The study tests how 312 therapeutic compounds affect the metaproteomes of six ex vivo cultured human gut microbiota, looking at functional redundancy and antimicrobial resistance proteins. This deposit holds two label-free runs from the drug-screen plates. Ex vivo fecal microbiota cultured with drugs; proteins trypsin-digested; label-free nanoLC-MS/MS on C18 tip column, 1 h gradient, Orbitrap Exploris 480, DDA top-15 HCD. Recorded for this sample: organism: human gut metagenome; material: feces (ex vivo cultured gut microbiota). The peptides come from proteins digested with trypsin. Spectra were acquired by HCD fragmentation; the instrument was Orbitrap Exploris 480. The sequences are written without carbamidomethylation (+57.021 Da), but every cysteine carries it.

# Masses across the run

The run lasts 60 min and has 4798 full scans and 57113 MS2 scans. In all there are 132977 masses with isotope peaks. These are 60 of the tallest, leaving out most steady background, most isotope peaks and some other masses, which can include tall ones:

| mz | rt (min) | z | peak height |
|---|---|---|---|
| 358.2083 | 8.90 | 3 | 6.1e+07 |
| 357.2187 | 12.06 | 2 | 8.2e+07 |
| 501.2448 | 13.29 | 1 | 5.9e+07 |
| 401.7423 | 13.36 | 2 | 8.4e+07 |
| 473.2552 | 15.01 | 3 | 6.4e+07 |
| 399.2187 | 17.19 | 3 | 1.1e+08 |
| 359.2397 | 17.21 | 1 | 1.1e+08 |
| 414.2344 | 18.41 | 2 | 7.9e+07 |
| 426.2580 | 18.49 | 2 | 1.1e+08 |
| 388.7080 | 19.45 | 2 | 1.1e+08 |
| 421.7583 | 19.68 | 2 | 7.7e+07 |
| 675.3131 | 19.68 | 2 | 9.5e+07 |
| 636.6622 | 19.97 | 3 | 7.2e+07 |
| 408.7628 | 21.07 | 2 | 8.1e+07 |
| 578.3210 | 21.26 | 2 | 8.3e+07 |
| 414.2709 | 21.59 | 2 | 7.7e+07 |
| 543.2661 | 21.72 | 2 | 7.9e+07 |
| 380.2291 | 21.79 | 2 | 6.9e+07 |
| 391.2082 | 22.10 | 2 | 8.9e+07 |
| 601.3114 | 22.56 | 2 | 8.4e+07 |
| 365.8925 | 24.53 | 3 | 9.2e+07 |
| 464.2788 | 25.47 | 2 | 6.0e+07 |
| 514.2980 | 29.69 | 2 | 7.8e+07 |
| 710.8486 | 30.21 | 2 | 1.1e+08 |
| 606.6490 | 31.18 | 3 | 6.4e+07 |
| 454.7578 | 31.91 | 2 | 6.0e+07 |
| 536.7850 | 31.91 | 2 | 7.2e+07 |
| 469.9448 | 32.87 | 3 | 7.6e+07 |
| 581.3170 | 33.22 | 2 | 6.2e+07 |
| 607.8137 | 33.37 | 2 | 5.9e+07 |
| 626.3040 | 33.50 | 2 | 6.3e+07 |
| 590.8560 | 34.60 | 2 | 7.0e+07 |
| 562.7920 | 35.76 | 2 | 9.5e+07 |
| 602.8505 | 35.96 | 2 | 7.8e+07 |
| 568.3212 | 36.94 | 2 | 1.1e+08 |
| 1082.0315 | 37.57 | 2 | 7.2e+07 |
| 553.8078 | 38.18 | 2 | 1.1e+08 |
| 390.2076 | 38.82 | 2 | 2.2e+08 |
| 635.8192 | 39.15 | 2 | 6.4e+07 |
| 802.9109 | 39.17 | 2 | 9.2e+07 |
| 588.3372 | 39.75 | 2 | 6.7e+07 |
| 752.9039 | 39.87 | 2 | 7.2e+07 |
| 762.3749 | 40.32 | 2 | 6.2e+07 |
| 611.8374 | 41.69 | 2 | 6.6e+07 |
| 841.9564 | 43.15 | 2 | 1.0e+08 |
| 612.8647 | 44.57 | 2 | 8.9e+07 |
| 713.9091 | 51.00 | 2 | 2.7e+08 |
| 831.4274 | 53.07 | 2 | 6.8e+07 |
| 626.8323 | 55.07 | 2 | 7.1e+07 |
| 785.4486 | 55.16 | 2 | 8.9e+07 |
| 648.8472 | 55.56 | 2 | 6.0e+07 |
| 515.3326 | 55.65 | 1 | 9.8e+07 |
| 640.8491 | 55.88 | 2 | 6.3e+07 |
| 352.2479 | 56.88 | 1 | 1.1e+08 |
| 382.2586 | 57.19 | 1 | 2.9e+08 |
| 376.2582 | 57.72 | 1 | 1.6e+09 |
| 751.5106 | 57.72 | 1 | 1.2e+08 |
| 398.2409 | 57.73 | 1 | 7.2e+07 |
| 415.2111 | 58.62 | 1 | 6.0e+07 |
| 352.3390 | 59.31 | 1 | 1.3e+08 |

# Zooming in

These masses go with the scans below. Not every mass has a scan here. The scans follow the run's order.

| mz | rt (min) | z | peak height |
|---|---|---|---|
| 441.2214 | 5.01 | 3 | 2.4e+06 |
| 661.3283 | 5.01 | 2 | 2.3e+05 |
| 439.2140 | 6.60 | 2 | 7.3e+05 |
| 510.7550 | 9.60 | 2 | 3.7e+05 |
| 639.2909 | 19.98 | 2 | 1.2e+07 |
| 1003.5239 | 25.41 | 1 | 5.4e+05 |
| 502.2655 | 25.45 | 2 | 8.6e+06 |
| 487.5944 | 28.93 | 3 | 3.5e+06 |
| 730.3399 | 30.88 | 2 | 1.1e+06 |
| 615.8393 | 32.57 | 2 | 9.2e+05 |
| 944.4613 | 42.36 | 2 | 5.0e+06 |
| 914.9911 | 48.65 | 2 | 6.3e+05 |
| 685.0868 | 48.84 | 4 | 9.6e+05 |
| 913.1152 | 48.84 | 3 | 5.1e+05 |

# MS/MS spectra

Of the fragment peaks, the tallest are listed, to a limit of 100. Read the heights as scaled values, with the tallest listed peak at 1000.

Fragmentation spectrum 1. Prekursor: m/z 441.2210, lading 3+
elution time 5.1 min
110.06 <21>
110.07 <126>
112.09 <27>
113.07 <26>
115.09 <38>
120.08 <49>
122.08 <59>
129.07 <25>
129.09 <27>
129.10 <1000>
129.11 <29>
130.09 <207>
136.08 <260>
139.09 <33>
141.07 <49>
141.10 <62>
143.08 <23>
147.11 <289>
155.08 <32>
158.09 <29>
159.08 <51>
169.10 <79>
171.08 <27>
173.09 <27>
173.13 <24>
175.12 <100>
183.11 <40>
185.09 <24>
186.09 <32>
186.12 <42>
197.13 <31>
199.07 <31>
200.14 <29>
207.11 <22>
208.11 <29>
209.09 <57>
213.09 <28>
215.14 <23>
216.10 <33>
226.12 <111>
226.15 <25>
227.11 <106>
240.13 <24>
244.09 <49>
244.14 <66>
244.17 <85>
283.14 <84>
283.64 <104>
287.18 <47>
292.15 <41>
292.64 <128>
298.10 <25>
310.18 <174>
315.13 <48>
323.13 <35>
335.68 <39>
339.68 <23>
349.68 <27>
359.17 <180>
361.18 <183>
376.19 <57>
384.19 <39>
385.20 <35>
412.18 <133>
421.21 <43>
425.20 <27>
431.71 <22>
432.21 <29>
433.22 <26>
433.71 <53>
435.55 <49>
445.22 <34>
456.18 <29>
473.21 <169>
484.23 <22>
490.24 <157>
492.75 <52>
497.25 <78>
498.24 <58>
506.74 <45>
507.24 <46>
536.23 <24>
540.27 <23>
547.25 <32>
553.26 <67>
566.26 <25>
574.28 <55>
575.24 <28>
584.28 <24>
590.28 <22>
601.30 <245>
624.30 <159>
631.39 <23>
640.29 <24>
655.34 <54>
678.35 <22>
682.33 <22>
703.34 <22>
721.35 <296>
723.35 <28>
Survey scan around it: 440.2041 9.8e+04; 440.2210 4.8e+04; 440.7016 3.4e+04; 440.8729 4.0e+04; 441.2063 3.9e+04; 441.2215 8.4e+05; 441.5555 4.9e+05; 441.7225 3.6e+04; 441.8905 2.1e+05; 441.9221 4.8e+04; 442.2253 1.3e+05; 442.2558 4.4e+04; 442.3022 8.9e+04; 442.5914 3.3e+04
Identified fragments: y1 +K (147.11), y2 +Y (310.18), y4 +NE (553.26), y5 +A (624.30), y6 +P (721.35), y6^2 (361.18), b2 +SR (244.14), b3 +D (359.17), b4 +N (473.21), b5 +K (601.30), b6^2 +P (349.68), b7^2 +A (385.20), b9^2 +NE (506.74), y1-H2O (129.10), y1-NH3 (130.09), y3-H2O (421.21), y4-NH3 (536.23), y6-H2O (703.34), b2-NH3 (227.11), b4-NH3 (456.18), b5-NH3 (584.28), b5-H2O^2 (292.15), b5-NH3^2 (292.64), b7-H2O^2 (376.19), b8-H2O^2 (433.22), b8-NH3^2 (433.71), a4 (445.22), precursor-NH3^3 (435.55), internal PA-CO (141.10), internal AN-CO (158.09), internal PA (169.10), internal AN (186.09), internal NE-CO (216.10), internal KP (226.15), internal NE (244.09), internal PAN (283.14), internal ANE (315.13), internal PANE (412.18), internal PANEY (575.24), imm R-NH3 (112.09), imm R (129.11), imm Y (136.08)
Peptide: SRDNKPANEYK
Confidence: 0.99

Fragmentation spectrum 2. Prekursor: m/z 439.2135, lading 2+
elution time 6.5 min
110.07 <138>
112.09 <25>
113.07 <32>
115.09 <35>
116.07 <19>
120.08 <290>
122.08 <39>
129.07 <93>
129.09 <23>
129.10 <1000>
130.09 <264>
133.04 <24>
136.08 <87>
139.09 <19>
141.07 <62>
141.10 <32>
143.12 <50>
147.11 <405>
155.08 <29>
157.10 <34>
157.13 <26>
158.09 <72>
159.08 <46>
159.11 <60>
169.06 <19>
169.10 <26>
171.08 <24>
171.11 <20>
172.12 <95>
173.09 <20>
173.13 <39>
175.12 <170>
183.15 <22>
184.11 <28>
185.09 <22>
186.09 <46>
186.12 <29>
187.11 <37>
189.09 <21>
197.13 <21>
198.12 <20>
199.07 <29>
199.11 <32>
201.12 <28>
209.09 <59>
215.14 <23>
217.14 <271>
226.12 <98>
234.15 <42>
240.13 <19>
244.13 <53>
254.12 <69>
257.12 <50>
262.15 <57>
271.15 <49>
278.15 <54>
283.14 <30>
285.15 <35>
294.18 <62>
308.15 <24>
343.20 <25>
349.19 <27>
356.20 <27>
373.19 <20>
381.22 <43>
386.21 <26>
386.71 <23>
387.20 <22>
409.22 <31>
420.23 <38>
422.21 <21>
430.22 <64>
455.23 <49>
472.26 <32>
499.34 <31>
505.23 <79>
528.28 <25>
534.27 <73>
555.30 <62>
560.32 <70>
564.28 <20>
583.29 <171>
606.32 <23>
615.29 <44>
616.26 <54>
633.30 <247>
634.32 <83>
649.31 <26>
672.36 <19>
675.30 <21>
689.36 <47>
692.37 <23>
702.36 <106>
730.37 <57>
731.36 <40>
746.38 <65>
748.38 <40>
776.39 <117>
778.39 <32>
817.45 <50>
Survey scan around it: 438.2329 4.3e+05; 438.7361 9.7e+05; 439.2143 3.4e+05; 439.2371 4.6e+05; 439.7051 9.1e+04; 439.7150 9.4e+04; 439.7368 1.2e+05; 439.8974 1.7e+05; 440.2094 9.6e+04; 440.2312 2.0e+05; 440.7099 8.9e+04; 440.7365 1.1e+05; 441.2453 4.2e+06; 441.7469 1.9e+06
Identified fragments: nothing assigned
Peptide: unidentified

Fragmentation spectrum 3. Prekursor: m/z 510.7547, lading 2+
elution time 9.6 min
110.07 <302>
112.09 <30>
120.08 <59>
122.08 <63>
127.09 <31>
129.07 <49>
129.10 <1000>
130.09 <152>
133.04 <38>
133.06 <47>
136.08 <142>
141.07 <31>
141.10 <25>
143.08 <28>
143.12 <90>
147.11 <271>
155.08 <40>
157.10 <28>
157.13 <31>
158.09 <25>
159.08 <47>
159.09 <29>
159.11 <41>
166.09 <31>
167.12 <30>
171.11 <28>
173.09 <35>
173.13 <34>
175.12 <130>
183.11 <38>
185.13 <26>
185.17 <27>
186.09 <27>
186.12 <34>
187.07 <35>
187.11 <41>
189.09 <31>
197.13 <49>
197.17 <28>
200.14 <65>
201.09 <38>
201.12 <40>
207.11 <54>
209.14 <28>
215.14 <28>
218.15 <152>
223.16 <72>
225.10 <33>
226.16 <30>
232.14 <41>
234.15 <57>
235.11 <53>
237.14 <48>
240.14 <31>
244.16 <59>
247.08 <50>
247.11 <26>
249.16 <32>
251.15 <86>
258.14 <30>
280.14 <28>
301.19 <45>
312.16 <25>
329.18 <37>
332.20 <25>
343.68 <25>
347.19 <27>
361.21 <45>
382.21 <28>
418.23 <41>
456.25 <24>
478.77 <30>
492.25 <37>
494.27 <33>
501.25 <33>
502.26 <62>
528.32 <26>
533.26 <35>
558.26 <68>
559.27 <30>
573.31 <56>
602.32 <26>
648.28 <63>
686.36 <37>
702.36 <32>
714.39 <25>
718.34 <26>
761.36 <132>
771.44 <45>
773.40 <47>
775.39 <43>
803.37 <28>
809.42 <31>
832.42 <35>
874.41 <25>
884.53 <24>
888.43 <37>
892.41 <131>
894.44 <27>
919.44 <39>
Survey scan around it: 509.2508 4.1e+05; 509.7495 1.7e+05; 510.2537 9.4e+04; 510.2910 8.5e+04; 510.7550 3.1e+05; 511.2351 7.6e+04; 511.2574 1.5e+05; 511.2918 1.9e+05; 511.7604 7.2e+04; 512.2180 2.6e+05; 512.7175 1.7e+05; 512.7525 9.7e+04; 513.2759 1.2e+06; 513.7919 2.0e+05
Identified fragments: y1 +K (147.11), y2 +A (218.15), y3 +E (347.19), y4 +A (418.23), y5 +D (533.26), y6 +D (648.28), y7 +I (761.36), y8 +M (892.41), b7 (803.37), b8 +A (874.41), y1-H2O (129.10), y1-NH3 (130.09), y2-H2O (200.14), y2-NH3 (201.12), y3-H2O (329.18)
Peptide: KMIDDAEAK
Confidence: 0.99

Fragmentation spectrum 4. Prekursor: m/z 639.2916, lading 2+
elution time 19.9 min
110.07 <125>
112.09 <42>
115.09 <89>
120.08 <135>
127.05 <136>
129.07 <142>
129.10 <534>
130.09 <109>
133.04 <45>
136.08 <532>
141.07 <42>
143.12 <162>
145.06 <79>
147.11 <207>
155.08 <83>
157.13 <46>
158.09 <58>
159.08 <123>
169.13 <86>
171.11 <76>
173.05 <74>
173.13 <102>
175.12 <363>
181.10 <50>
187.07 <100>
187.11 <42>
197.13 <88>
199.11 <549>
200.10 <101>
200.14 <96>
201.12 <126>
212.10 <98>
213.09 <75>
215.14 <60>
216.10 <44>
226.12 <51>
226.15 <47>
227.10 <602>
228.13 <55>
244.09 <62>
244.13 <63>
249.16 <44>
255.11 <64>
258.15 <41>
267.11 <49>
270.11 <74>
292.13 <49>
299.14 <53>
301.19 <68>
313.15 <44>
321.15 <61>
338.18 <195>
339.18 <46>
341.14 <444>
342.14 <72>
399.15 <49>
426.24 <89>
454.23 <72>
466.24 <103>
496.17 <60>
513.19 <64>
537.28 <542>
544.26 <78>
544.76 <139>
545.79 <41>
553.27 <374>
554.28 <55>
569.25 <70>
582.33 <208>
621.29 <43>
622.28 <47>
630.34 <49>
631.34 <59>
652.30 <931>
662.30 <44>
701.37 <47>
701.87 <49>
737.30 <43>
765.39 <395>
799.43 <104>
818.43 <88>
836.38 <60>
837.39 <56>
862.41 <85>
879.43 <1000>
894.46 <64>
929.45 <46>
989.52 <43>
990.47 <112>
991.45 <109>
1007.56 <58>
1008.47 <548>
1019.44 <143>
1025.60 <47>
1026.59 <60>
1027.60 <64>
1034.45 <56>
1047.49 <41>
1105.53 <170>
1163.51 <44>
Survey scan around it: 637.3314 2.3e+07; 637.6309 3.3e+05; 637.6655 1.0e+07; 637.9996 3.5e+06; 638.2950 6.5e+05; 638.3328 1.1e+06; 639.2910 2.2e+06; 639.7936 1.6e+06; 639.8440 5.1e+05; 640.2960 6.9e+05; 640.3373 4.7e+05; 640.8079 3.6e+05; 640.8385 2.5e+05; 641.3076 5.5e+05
Identified fragments: y1 +R (175.12), y2 +Y (338.18), y3 +Q (466.24), y4 +A (537.28), y5 +D (652.30), y6 +I (765.39), y7 +N (879.43), y8 +E (1008.47), y9 +P (1105.53), y9^2 (553.27), b2 +GD (173.05), b3 +P (270.11), b4 +E (399.15), b5 +N (513.19), y1-NH3 (158.09), y2-NH3 (321.15), y7-NH3 (862.41), y8-H2O (990.47), y8-NH3 (991.45), y9-H2O^2 (544.26), y9-NH3^2 (544.76), b5-NH3 (496.17), a2 (145.06), internal DA-CO (159.08), internal DA (187.07), internal PE-CO (199.11), internal AQ (200.10), internal NI-CO (200.14), internal DP (213.09), internal EN-CO (216.10), internal PE (227.10), internal NI (228.13), internal EN (244.09), internal QY (292.13), internal PEN (341.14), internal PENI (454.23), internal PENID (569.25), imm R-NH3 (112.09), imm Y (136.08)
Peptide: GDPENIDAQYR
Confidence: 0.99

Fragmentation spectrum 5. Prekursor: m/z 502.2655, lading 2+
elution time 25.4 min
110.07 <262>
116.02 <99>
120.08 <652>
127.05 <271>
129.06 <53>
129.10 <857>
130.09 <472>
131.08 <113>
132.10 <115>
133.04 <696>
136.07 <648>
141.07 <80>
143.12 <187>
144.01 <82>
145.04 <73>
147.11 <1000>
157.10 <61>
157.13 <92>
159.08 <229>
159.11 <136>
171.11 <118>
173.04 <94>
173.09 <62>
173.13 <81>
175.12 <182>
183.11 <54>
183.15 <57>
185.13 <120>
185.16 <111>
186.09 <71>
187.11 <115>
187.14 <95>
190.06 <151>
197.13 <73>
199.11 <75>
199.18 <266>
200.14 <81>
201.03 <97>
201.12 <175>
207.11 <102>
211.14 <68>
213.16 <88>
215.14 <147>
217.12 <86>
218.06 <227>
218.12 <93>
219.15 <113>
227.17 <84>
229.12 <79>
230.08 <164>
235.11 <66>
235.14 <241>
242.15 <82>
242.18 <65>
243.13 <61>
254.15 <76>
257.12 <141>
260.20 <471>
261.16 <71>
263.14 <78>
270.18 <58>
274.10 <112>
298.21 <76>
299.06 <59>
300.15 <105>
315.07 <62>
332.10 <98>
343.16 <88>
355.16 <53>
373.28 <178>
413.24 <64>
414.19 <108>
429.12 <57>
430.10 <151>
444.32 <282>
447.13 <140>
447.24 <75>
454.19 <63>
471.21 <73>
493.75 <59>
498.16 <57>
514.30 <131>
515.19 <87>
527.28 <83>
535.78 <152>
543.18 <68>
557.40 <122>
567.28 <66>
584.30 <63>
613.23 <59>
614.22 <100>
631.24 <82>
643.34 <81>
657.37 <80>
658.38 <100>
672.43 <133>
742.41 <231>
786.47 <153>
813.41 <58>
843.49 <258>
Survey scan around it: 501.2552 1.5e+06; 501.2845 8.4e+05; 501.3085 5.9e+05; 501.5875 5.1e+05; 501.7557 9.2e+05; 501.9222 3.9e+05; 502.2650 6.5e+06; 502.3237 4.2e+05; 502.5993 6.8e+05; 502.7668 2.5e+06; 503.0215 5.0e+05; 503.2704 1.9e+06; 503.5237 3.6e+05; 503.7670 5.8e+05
Identified fragments: y1 +K (147.11), y2 +I (260.20), y3 +L (373.28), y4 +A (444.32), y5 +I (557.40), y6 +D (672.43), y7 +N (786.47), y8 +G (843.49), b2 +CG (218.06), b3 +N (332.10), b4 +D (447.13), b6 +IA (631.24), y1-H2O (129.10), y1-NH3 (130.09), y2-H2O (242.18), b3-NH3 (315.07), b4-H2O (429.12), b4-NH3 (430.10), b5-NH3 (543.18), b6-NH3 (614.22), a1 (133.04), a2 (190.06), precursor-NH3^2 (493.75), internal IAL (298.21), internal DIA (300.15), internal NDI (343.16), internal DIAL (413.24)
Peptide: CGNDIALIK
Confidence: 0.99

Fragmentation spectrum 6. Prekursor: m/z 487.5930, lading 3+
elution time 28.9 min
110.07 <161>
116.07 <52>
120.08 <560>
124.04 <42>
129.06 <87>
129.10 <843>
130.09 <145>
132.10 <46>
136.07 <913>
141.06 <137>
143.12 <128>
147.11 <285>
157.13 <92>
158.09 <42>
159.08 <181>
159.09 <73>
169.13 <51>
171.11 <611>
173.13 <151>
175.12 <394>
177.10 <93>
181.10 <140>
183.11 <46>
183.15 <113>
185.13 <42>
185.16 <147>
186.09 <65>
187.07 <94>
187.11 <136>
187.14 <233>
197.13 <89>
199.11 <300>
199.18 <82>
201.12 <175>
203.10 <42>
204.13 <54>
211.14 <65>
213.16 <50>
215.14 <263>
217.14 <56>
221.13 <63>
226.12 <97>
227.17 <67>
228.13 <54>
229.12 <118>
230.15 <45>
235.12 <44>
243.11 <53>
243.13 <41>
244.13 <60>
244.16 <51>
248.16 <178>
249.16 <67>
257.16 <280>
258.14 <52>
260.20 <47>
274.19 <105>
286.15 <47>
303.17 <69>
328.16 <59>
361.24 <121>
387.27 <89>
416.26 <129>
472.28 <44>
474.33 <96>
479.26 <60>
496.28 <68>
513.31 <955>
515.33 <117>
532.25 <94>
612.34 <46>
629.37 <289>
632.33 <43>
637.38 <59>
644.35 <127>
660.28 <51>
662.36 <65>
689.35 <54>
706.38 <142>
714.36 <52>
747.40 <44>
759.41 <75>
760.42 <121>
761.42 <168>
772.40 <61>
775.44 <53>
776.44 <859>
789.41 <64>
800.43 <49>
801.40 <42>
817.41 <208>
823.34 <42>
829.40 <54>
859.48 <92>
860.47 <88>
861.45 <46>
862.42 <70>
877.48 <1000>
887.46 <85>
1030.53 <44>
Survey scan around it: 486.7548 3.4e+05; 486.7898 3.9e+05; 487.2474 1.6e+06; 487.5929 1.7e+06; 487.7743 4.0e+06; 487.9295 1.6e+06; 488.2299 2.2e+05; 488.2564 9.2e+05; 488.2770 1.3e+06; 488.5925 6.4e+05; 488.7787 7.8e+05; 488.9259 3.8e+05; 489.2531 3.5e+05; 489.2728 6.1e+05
Identified fragments: y1 +R (175.12), y2 +Q (303.17), y3 +L (416.26), y4 +P (513.31), y4^2 (257.16), y5 +M (644.35), y6 +Q (772.40), b6 (632.33), b7 +G (689.35), b8 +Q (817.41), y1-NH3 (158.09), y2-NH3 (286.15), y4-NH3 (496.28), internal GGQ (243.11), imm F (120.08)
Peptide: KIGFEGGQMPLQR
Confidence: 0.50
Next best: KIGFEGGQMPIQR [0.50]
The sequence fits with Ile and with Leu.

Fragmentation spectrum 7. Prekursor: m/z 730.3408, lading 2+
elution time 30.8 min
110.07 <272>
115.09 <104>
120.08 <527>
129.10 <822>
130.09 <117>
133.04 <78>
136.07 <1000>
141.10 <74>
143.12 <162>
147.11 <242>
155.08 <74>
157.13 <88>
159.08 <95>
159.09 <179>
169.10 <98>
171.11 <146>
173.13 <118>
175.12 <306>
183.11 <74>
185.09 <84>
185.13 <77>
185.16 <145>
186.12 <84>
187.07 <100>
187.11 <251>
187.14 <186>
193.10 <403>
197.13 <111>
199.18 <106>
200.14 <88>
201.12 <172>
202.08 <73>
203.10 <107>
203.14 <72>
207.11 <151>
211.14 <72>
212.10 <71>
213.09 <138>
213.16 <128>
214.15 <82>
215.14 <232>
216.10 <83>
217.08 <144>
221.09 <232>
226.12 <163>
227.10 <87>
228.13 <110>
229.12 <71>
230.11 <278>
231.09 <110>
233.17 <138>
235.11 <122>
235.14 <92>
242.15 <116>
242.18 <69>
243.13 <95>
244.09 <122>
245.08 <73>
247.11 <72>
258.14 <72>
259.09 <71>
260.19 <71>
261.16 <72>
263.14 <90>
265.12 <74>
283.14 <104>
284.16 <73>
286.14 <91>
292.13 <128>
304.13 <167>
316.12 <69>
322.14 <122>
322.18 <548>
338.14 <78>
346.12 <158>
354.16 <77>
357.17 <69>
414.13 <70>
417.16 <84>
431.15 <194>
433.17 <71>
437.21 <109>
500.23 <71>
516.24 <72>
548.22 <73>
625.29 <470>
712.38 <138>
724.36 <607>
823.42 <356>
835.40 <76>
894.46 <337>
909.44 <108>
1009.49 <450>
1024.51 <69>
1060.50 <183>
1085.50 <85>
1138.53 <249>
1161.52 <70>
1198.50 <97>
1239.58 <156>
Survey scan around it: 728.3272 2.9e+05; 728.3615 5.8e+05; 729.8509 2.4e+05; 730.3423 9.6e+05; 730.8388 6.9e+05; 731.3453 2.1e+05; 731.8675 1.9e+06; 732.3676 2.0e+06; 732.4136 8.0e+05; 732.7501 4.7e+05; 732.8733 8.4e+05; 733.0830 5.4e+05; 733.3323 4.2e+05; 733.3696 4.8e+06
Identified fragments: y1 +R (175.12), y2 +F (322.18), y3 +D (437.21), y5 +ST (625.29), y6 +V (724.36), y7 +V (823.42), y8 +A (894.46), y9 +D (1009.49), y10 +E (1138.53), y11 +T (1239.58), b2 +GY (221.09), b3 +T (322.14), b3-H2O (304.13), b4-H2O (433.17), a2 (193.10), internal DAV (286.14), internal TED (346.12), internal TEDA (417.16), imm F (120.08), imm Y (136.07)
Peptide: GYTEDAVVSTDFR
Confidence: 0.99

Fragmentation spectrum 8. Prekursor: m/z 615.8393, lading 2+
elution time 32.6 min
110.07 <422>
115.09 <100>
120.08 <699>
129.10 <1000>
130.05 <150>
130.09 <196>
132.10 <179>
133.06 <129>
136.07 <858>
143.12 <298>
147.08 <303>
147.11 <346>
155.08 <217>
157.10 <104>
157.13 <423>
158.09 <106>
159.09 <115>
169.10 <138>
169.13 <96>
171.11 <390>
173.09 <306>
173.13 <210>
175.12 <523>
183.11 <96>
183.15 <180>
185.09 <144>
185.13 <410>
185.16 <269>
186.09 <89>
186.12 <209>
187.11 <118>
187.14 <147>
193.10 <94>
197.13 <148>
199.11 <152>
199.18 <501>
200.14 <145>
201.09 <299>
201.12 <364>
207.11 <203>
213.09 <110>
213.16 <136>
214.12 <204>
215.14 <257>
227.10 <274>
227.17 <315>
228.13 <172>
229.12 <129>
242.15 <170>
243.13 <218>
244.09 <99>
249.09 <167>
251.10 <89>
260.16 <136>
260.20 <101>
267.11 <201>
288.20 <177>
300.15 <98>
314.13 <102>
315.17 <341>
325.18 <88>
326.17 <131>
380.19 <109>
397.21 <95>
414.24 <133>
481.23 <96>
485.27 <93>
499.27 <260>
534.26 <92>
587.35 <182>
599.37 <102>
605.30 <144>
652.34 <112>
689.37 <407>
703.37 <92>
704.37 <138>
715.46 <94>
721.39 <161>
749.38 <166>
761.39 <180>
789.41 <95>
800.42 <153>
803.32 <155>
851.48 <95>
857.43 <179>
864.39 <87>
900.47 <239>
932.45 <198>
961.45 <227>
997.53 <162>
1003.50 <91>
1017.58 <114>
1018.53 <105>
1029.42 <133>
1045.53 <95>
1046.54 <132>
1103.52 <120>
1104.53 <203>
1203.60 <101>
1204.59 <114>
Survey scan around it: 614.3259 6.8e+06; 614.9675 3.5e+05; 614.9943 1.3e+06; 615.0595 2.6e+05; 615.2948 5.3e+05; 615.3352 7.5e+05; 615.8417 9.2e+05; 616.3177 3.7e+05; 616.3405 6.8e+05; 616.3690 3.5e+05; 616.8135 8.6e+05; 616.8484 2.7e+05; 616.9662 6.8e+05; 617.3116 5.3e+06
Identified fragments: y1 +K (147.11), y3 +YS (397.21), y7 (851.48), b2 +EH (267.11), b3 +L (380.19), b6 +IVE (721.39), b8 +LY (997.53), b8^2 (499.27), y1-H2O (129.10), y1-NH3 (130.09), b2-H2O (249.09), b6-H2O (703.37), imm H (110.07), imm Y (136.07)
Peptide: EHLIVELYSK
Confidence: 0.95

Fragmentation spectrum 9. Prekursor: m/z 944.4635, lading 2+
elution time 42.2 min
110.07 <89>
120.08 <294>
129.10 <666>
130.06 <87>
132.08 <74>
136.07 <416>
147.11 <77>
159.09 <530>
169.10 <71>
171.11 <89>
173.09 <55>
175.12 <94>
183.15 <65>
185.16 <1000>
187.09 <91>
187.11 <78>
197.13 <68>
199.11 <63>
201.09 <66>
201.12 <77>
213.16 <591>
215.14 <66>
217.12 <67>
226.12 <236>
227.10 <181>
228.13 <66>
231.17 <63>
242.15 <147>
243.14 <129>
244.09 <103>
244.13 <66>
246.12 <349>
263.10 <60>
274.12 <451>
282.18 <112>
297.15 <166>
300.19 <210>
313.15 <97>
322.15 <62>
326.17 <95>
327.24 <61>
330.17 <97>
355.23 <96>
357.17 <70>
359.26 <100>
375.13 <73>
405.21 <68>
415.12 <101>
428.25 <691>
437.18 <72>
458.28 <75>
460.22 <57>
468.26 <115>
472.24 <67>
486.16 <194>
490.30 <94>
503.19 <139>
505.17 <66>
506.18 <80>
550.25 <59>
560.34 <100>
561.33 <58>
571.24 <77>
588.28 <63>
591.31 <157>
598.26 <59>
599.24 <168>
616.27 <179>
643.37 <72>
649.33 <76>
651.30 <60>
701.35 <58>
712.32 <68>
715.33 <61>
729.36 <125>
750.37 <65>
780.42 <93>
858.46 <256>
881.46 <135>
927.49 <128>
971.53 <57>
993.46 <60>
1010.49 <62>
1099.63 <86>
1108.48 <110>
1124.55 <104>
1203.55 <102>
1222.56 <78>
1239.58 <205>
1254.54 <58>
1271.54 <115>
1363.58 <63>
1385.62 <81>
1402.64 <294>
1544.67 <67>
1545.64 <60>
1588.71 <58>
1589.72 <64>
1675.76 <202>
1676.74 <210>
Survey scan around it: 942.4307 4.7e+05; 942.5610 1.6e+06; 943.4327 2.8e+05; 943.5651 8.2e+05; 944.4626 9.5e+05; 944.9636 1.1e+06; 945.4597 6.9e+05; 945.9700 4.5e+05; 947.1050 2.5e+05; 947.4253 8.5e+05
Identified fragments: y2 +VL (231.17), y3 +K (359.26), y5 +SN (560.34), y7 +GY (780.42), y8 +T (881.46), y10 +NE (1124.55), y11 +D (1239.58), y12 +Y (1402.64), y13 +W (1588.71), y14 +S (1675.76), b2 +LV (213.16), b3 +S (300.19), b5 +WY (649.33), b9 (1108.48), y12-NH3 (1385.62), b3-H2O (282.18), b4-H2O (468.26), a2 (185.16), internal SNK (330.17), internal SWY (437.18), imm Y (136.07), imm W (159.09), y13 13C (1589.72)
Peptide: LVSWYDNETGYSNKVL
Confidence: 0.99

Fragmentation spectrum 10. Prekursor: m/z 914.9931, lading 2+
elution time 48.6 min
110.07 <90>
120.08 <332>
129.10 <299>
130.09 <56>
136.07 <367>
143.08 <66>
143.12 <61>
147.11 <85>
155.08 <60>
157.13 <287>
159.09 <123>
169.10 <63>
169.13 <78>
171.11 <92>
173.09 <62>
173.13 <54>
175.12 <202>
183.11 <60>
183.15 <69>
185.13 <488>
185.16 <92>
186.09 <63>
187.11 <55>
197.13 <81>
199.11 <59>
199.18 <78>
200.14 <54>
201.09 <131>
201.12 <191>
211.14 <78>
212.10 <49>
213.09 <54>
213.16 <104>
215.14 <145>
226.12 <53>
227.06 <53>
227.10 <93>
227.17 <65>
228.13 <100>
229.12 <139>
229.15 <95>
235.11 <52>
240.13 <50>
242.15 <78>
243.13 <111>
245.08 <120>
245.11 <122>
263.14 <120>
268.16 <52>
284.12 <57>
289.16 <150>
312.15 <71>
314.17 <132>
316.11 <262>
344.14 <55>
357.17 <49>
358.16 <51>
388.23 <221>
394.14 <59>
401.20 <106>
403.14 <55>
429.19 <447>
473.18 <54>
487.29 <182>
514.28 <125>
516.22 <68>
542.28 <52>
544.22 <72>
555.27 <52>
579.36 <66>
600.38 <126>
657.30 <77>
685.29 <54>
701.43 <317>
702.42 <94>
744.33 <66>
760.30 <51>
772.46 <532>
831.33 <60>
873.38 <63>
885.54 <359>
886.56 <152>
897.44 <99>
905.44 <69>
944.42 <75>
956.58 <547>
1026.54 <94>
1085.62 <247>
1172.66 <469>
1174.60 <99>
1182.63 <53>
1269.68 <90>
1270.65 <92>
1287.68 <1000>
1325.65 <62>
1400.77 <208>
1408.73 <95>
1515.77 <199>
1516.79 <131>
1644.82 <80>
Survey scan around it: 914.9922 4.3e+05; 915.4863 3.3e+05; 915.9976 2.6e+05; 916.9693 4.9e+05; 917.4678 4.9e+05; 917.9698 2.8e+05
Identified fragments: y1 +R (175.12), y2 +N (289.16), y3 +V (388.23), y4 +V (487.29), y5 +L (600.38), y6 +T (701.43), y7 +A (772.46), y8 +L (885.54), y9 +A (956.58), y10 +E (1085.62), y11 +S (1172.66), y12 +D (1287.68), y13 +I (1400.77), y15 +ED (1644.82), b2 +IA (185.13), b3 +E (314.17), b4 +D (429.19), b5 +I (542.28), b6 +D (657.30), b7 +S (744.33), b8 +E (873.38), b9 +A (944.42), y12-H2O (1269.68), y12-NH3 (1270.65), a2 (157.13), a4 (401.20), a5 (514.28), internal AT-H2O (155.08), internal AT (173.09), internal LV-CO (185.16), internal TL-H2O (197.13), internal AE (201.09), internal DI-CO (201.12), internal LV (213.16), internal TL (215.14), internal DI (229.12), internal AED (316.11), internal DID (344.14), internal EDI (358.16), internal DSEA (403.14), internal EDID (473.18)
Peptide: IAEDIDSEALATLVVNR
Confidence: 0.90

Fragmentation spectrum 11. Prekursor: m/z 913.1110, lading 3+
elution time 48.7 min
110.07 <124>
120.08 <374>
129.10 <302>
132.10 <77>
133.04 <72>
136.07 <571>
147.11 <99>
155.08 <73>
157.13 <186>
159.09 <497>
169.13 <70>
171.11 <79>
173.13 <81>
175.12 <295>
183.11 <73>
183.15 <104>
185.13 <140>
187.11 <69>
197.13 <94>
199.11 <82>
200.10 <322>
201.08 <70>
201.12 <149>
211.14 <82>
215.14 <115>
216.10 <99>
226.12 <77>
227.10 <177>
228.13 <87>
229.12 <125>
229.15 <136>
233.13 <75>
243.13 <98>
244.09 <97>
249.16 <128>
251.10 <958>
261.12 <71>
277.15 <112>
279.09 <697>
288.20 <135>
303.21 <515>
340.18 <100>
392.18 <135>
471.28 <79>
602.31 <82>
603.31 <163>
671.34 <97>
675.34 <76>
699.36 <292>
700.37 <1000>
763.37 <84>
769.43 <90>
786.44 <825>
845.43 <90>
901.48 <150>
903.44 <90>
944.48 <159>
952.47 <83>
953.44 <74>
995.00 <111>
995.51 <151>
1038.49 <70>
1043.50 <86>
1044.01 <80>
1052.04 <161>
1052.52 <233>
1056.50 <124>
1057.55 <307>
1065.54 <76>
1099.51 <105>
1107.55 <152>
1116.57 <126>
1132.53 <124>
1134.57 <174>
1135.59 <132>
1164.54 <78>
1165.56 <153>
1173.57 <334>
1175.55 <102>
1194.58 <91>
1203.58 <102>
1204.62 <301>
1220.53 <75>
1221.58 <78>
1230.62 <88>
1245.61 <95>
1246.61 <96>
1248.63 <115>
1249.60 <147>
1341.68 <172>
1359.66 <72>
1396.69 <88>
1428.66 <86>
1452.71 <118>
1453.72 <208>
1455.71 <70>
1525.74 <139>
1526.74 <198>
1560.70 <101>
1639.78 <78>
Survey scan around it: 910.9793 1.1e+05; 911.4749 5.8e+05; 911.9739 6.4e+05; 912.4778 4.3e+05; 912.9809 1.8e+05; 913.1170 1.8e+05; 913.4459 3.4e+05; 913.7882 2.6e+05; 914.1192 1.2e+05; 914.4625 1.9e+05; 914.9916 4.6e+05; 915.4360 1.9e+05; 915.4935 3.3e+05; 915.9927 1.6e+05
Identified fragments: y1 +R (175.12), y2 +K (303.21), y7 (786.44), y10 +GVD (1057.55), y11 +F (1204.62), y12 +H (1341.68), y12^2 (671.34), y17^2 (944.48), y18^2 +T (995.00), y21^2 +DQN (1173.57), b2 +DY (279.09), b3 +I (392.18), y20-NH3^2 (1107.55), a2 (251.10), imm H (110.07), imm F (120.08), imm Y (136.07), y18^2 13C (995.51)
Peptide: DYIDQNTAQSFLHFGVDPTGLDKR
Confidence: 0.99

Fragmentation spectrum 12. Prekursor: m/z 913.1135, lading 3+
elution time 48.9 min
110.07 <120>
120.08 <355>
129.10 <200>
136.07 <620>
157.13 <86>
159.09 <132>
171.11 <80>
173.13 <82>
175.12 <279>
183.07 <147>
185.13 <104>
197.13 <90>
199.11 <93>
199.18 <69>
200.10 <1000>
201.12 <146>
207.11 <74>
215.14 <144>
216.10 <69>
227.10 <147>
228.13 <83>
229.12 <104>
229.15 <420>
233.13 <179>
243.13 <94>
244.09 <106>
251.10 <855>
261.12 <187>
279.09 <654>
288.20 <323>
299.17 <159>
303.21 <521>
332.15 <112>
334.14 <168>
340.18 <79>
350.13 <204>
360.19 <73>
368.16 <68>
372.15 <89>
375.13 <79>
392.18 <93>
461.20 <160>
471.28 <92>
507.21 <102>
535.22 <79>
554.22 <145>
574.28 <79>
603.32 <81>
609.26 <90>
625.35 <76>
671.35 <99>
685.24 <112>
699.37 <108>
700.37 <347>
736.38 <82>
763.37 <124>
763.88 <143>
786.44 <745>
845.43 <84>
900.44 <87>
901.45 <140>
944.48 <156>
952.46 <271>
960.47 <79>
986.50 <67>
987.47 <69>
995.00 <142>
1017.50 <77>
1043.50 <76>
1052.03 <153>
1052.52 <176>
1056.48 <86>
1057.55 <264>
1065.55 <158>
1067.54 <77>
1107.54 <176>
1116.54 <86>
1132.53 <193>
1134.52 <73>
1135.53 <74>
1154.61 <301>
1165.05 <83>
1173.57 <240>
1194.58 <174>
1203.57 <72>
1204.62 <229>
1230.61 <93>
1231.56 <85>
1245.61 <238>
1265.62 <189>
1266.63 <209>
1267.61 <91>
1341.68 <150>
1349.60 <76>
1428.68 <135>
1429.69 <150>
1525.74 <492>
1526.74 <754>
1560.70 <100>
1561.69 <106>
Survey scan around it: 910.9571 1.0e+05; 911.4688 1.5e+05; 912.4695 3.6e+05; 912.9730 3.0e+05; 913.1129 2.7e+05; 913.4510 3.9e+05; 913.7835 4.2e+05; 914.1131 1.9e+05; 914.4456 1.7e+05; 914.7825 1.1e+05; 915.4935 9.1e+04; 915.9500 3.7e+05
The same precursor as scan 11 and at about the same time. Shared peaks include that scan's y7, y10, y11, y12, y12^2, y17^2, y18^2 and y21^2.
Identified fragments: y1 +R (175.12), y2 +K (303.21), y7 (786.44), y8 +D (901.45), y10 +GV (1057.55), y11 +F (1204.62), y12 +H (1341.68), y12^2 (671.35), y17^2 (944.48), y18^2 +T (995.00), y19^2 +N (1052.03), y21^2 +DQ (1173.57), b2 +DY (279.09), b3 +I (392.18), b4 +D (507.21), y16-NH3^2 (900.44), y18-NH3^2 (986.50), y19-NH3^2 (1043.50), y20-NH3^2 (1107.54), y21-NH3^2 (1165.05), a2 (251.10), imm H (110.07), imm F (120.08), imm Y (136.07)
Peptide: DYIDQNTAQSFLHFGVDPTGLDKR
Confidence: 0.99

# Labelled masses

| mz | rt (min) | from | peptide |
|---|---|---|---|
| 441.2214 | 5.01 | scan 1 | SRDNKPANEYK |
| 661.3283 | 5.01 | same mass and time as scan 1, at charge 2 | SRDNKPANEYK |
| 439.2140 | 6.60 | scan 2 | unknown |
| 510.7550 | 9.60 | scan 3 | KMIDDAEAK |
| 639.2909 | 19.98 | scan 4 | GDPENIDAQYR |
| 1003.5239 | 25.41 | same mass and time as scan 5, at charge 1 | CGNDIALIK |
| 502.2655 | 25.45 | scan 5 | CGNDIALIK |
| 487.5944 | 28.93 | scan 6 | KIGFEGGQMPLQR (I or L uncertain) |
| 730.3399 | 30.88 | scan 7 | GYTEDAVVSTDFR |
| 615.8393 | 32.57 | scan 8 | EHLIVELYSK |
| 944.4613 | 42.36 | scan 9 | LVSWYDNETGYSNKVL |
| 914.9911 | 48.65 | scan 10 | IAEDIDSEALATLVVNR |
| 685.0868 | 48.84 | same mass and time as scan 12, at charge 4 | DYIDQNTAQSFLHFGVDPTGLDKR |
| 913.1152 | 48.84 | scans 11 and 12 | DYIDQNTAQSFLHFGVDPTGLDKR |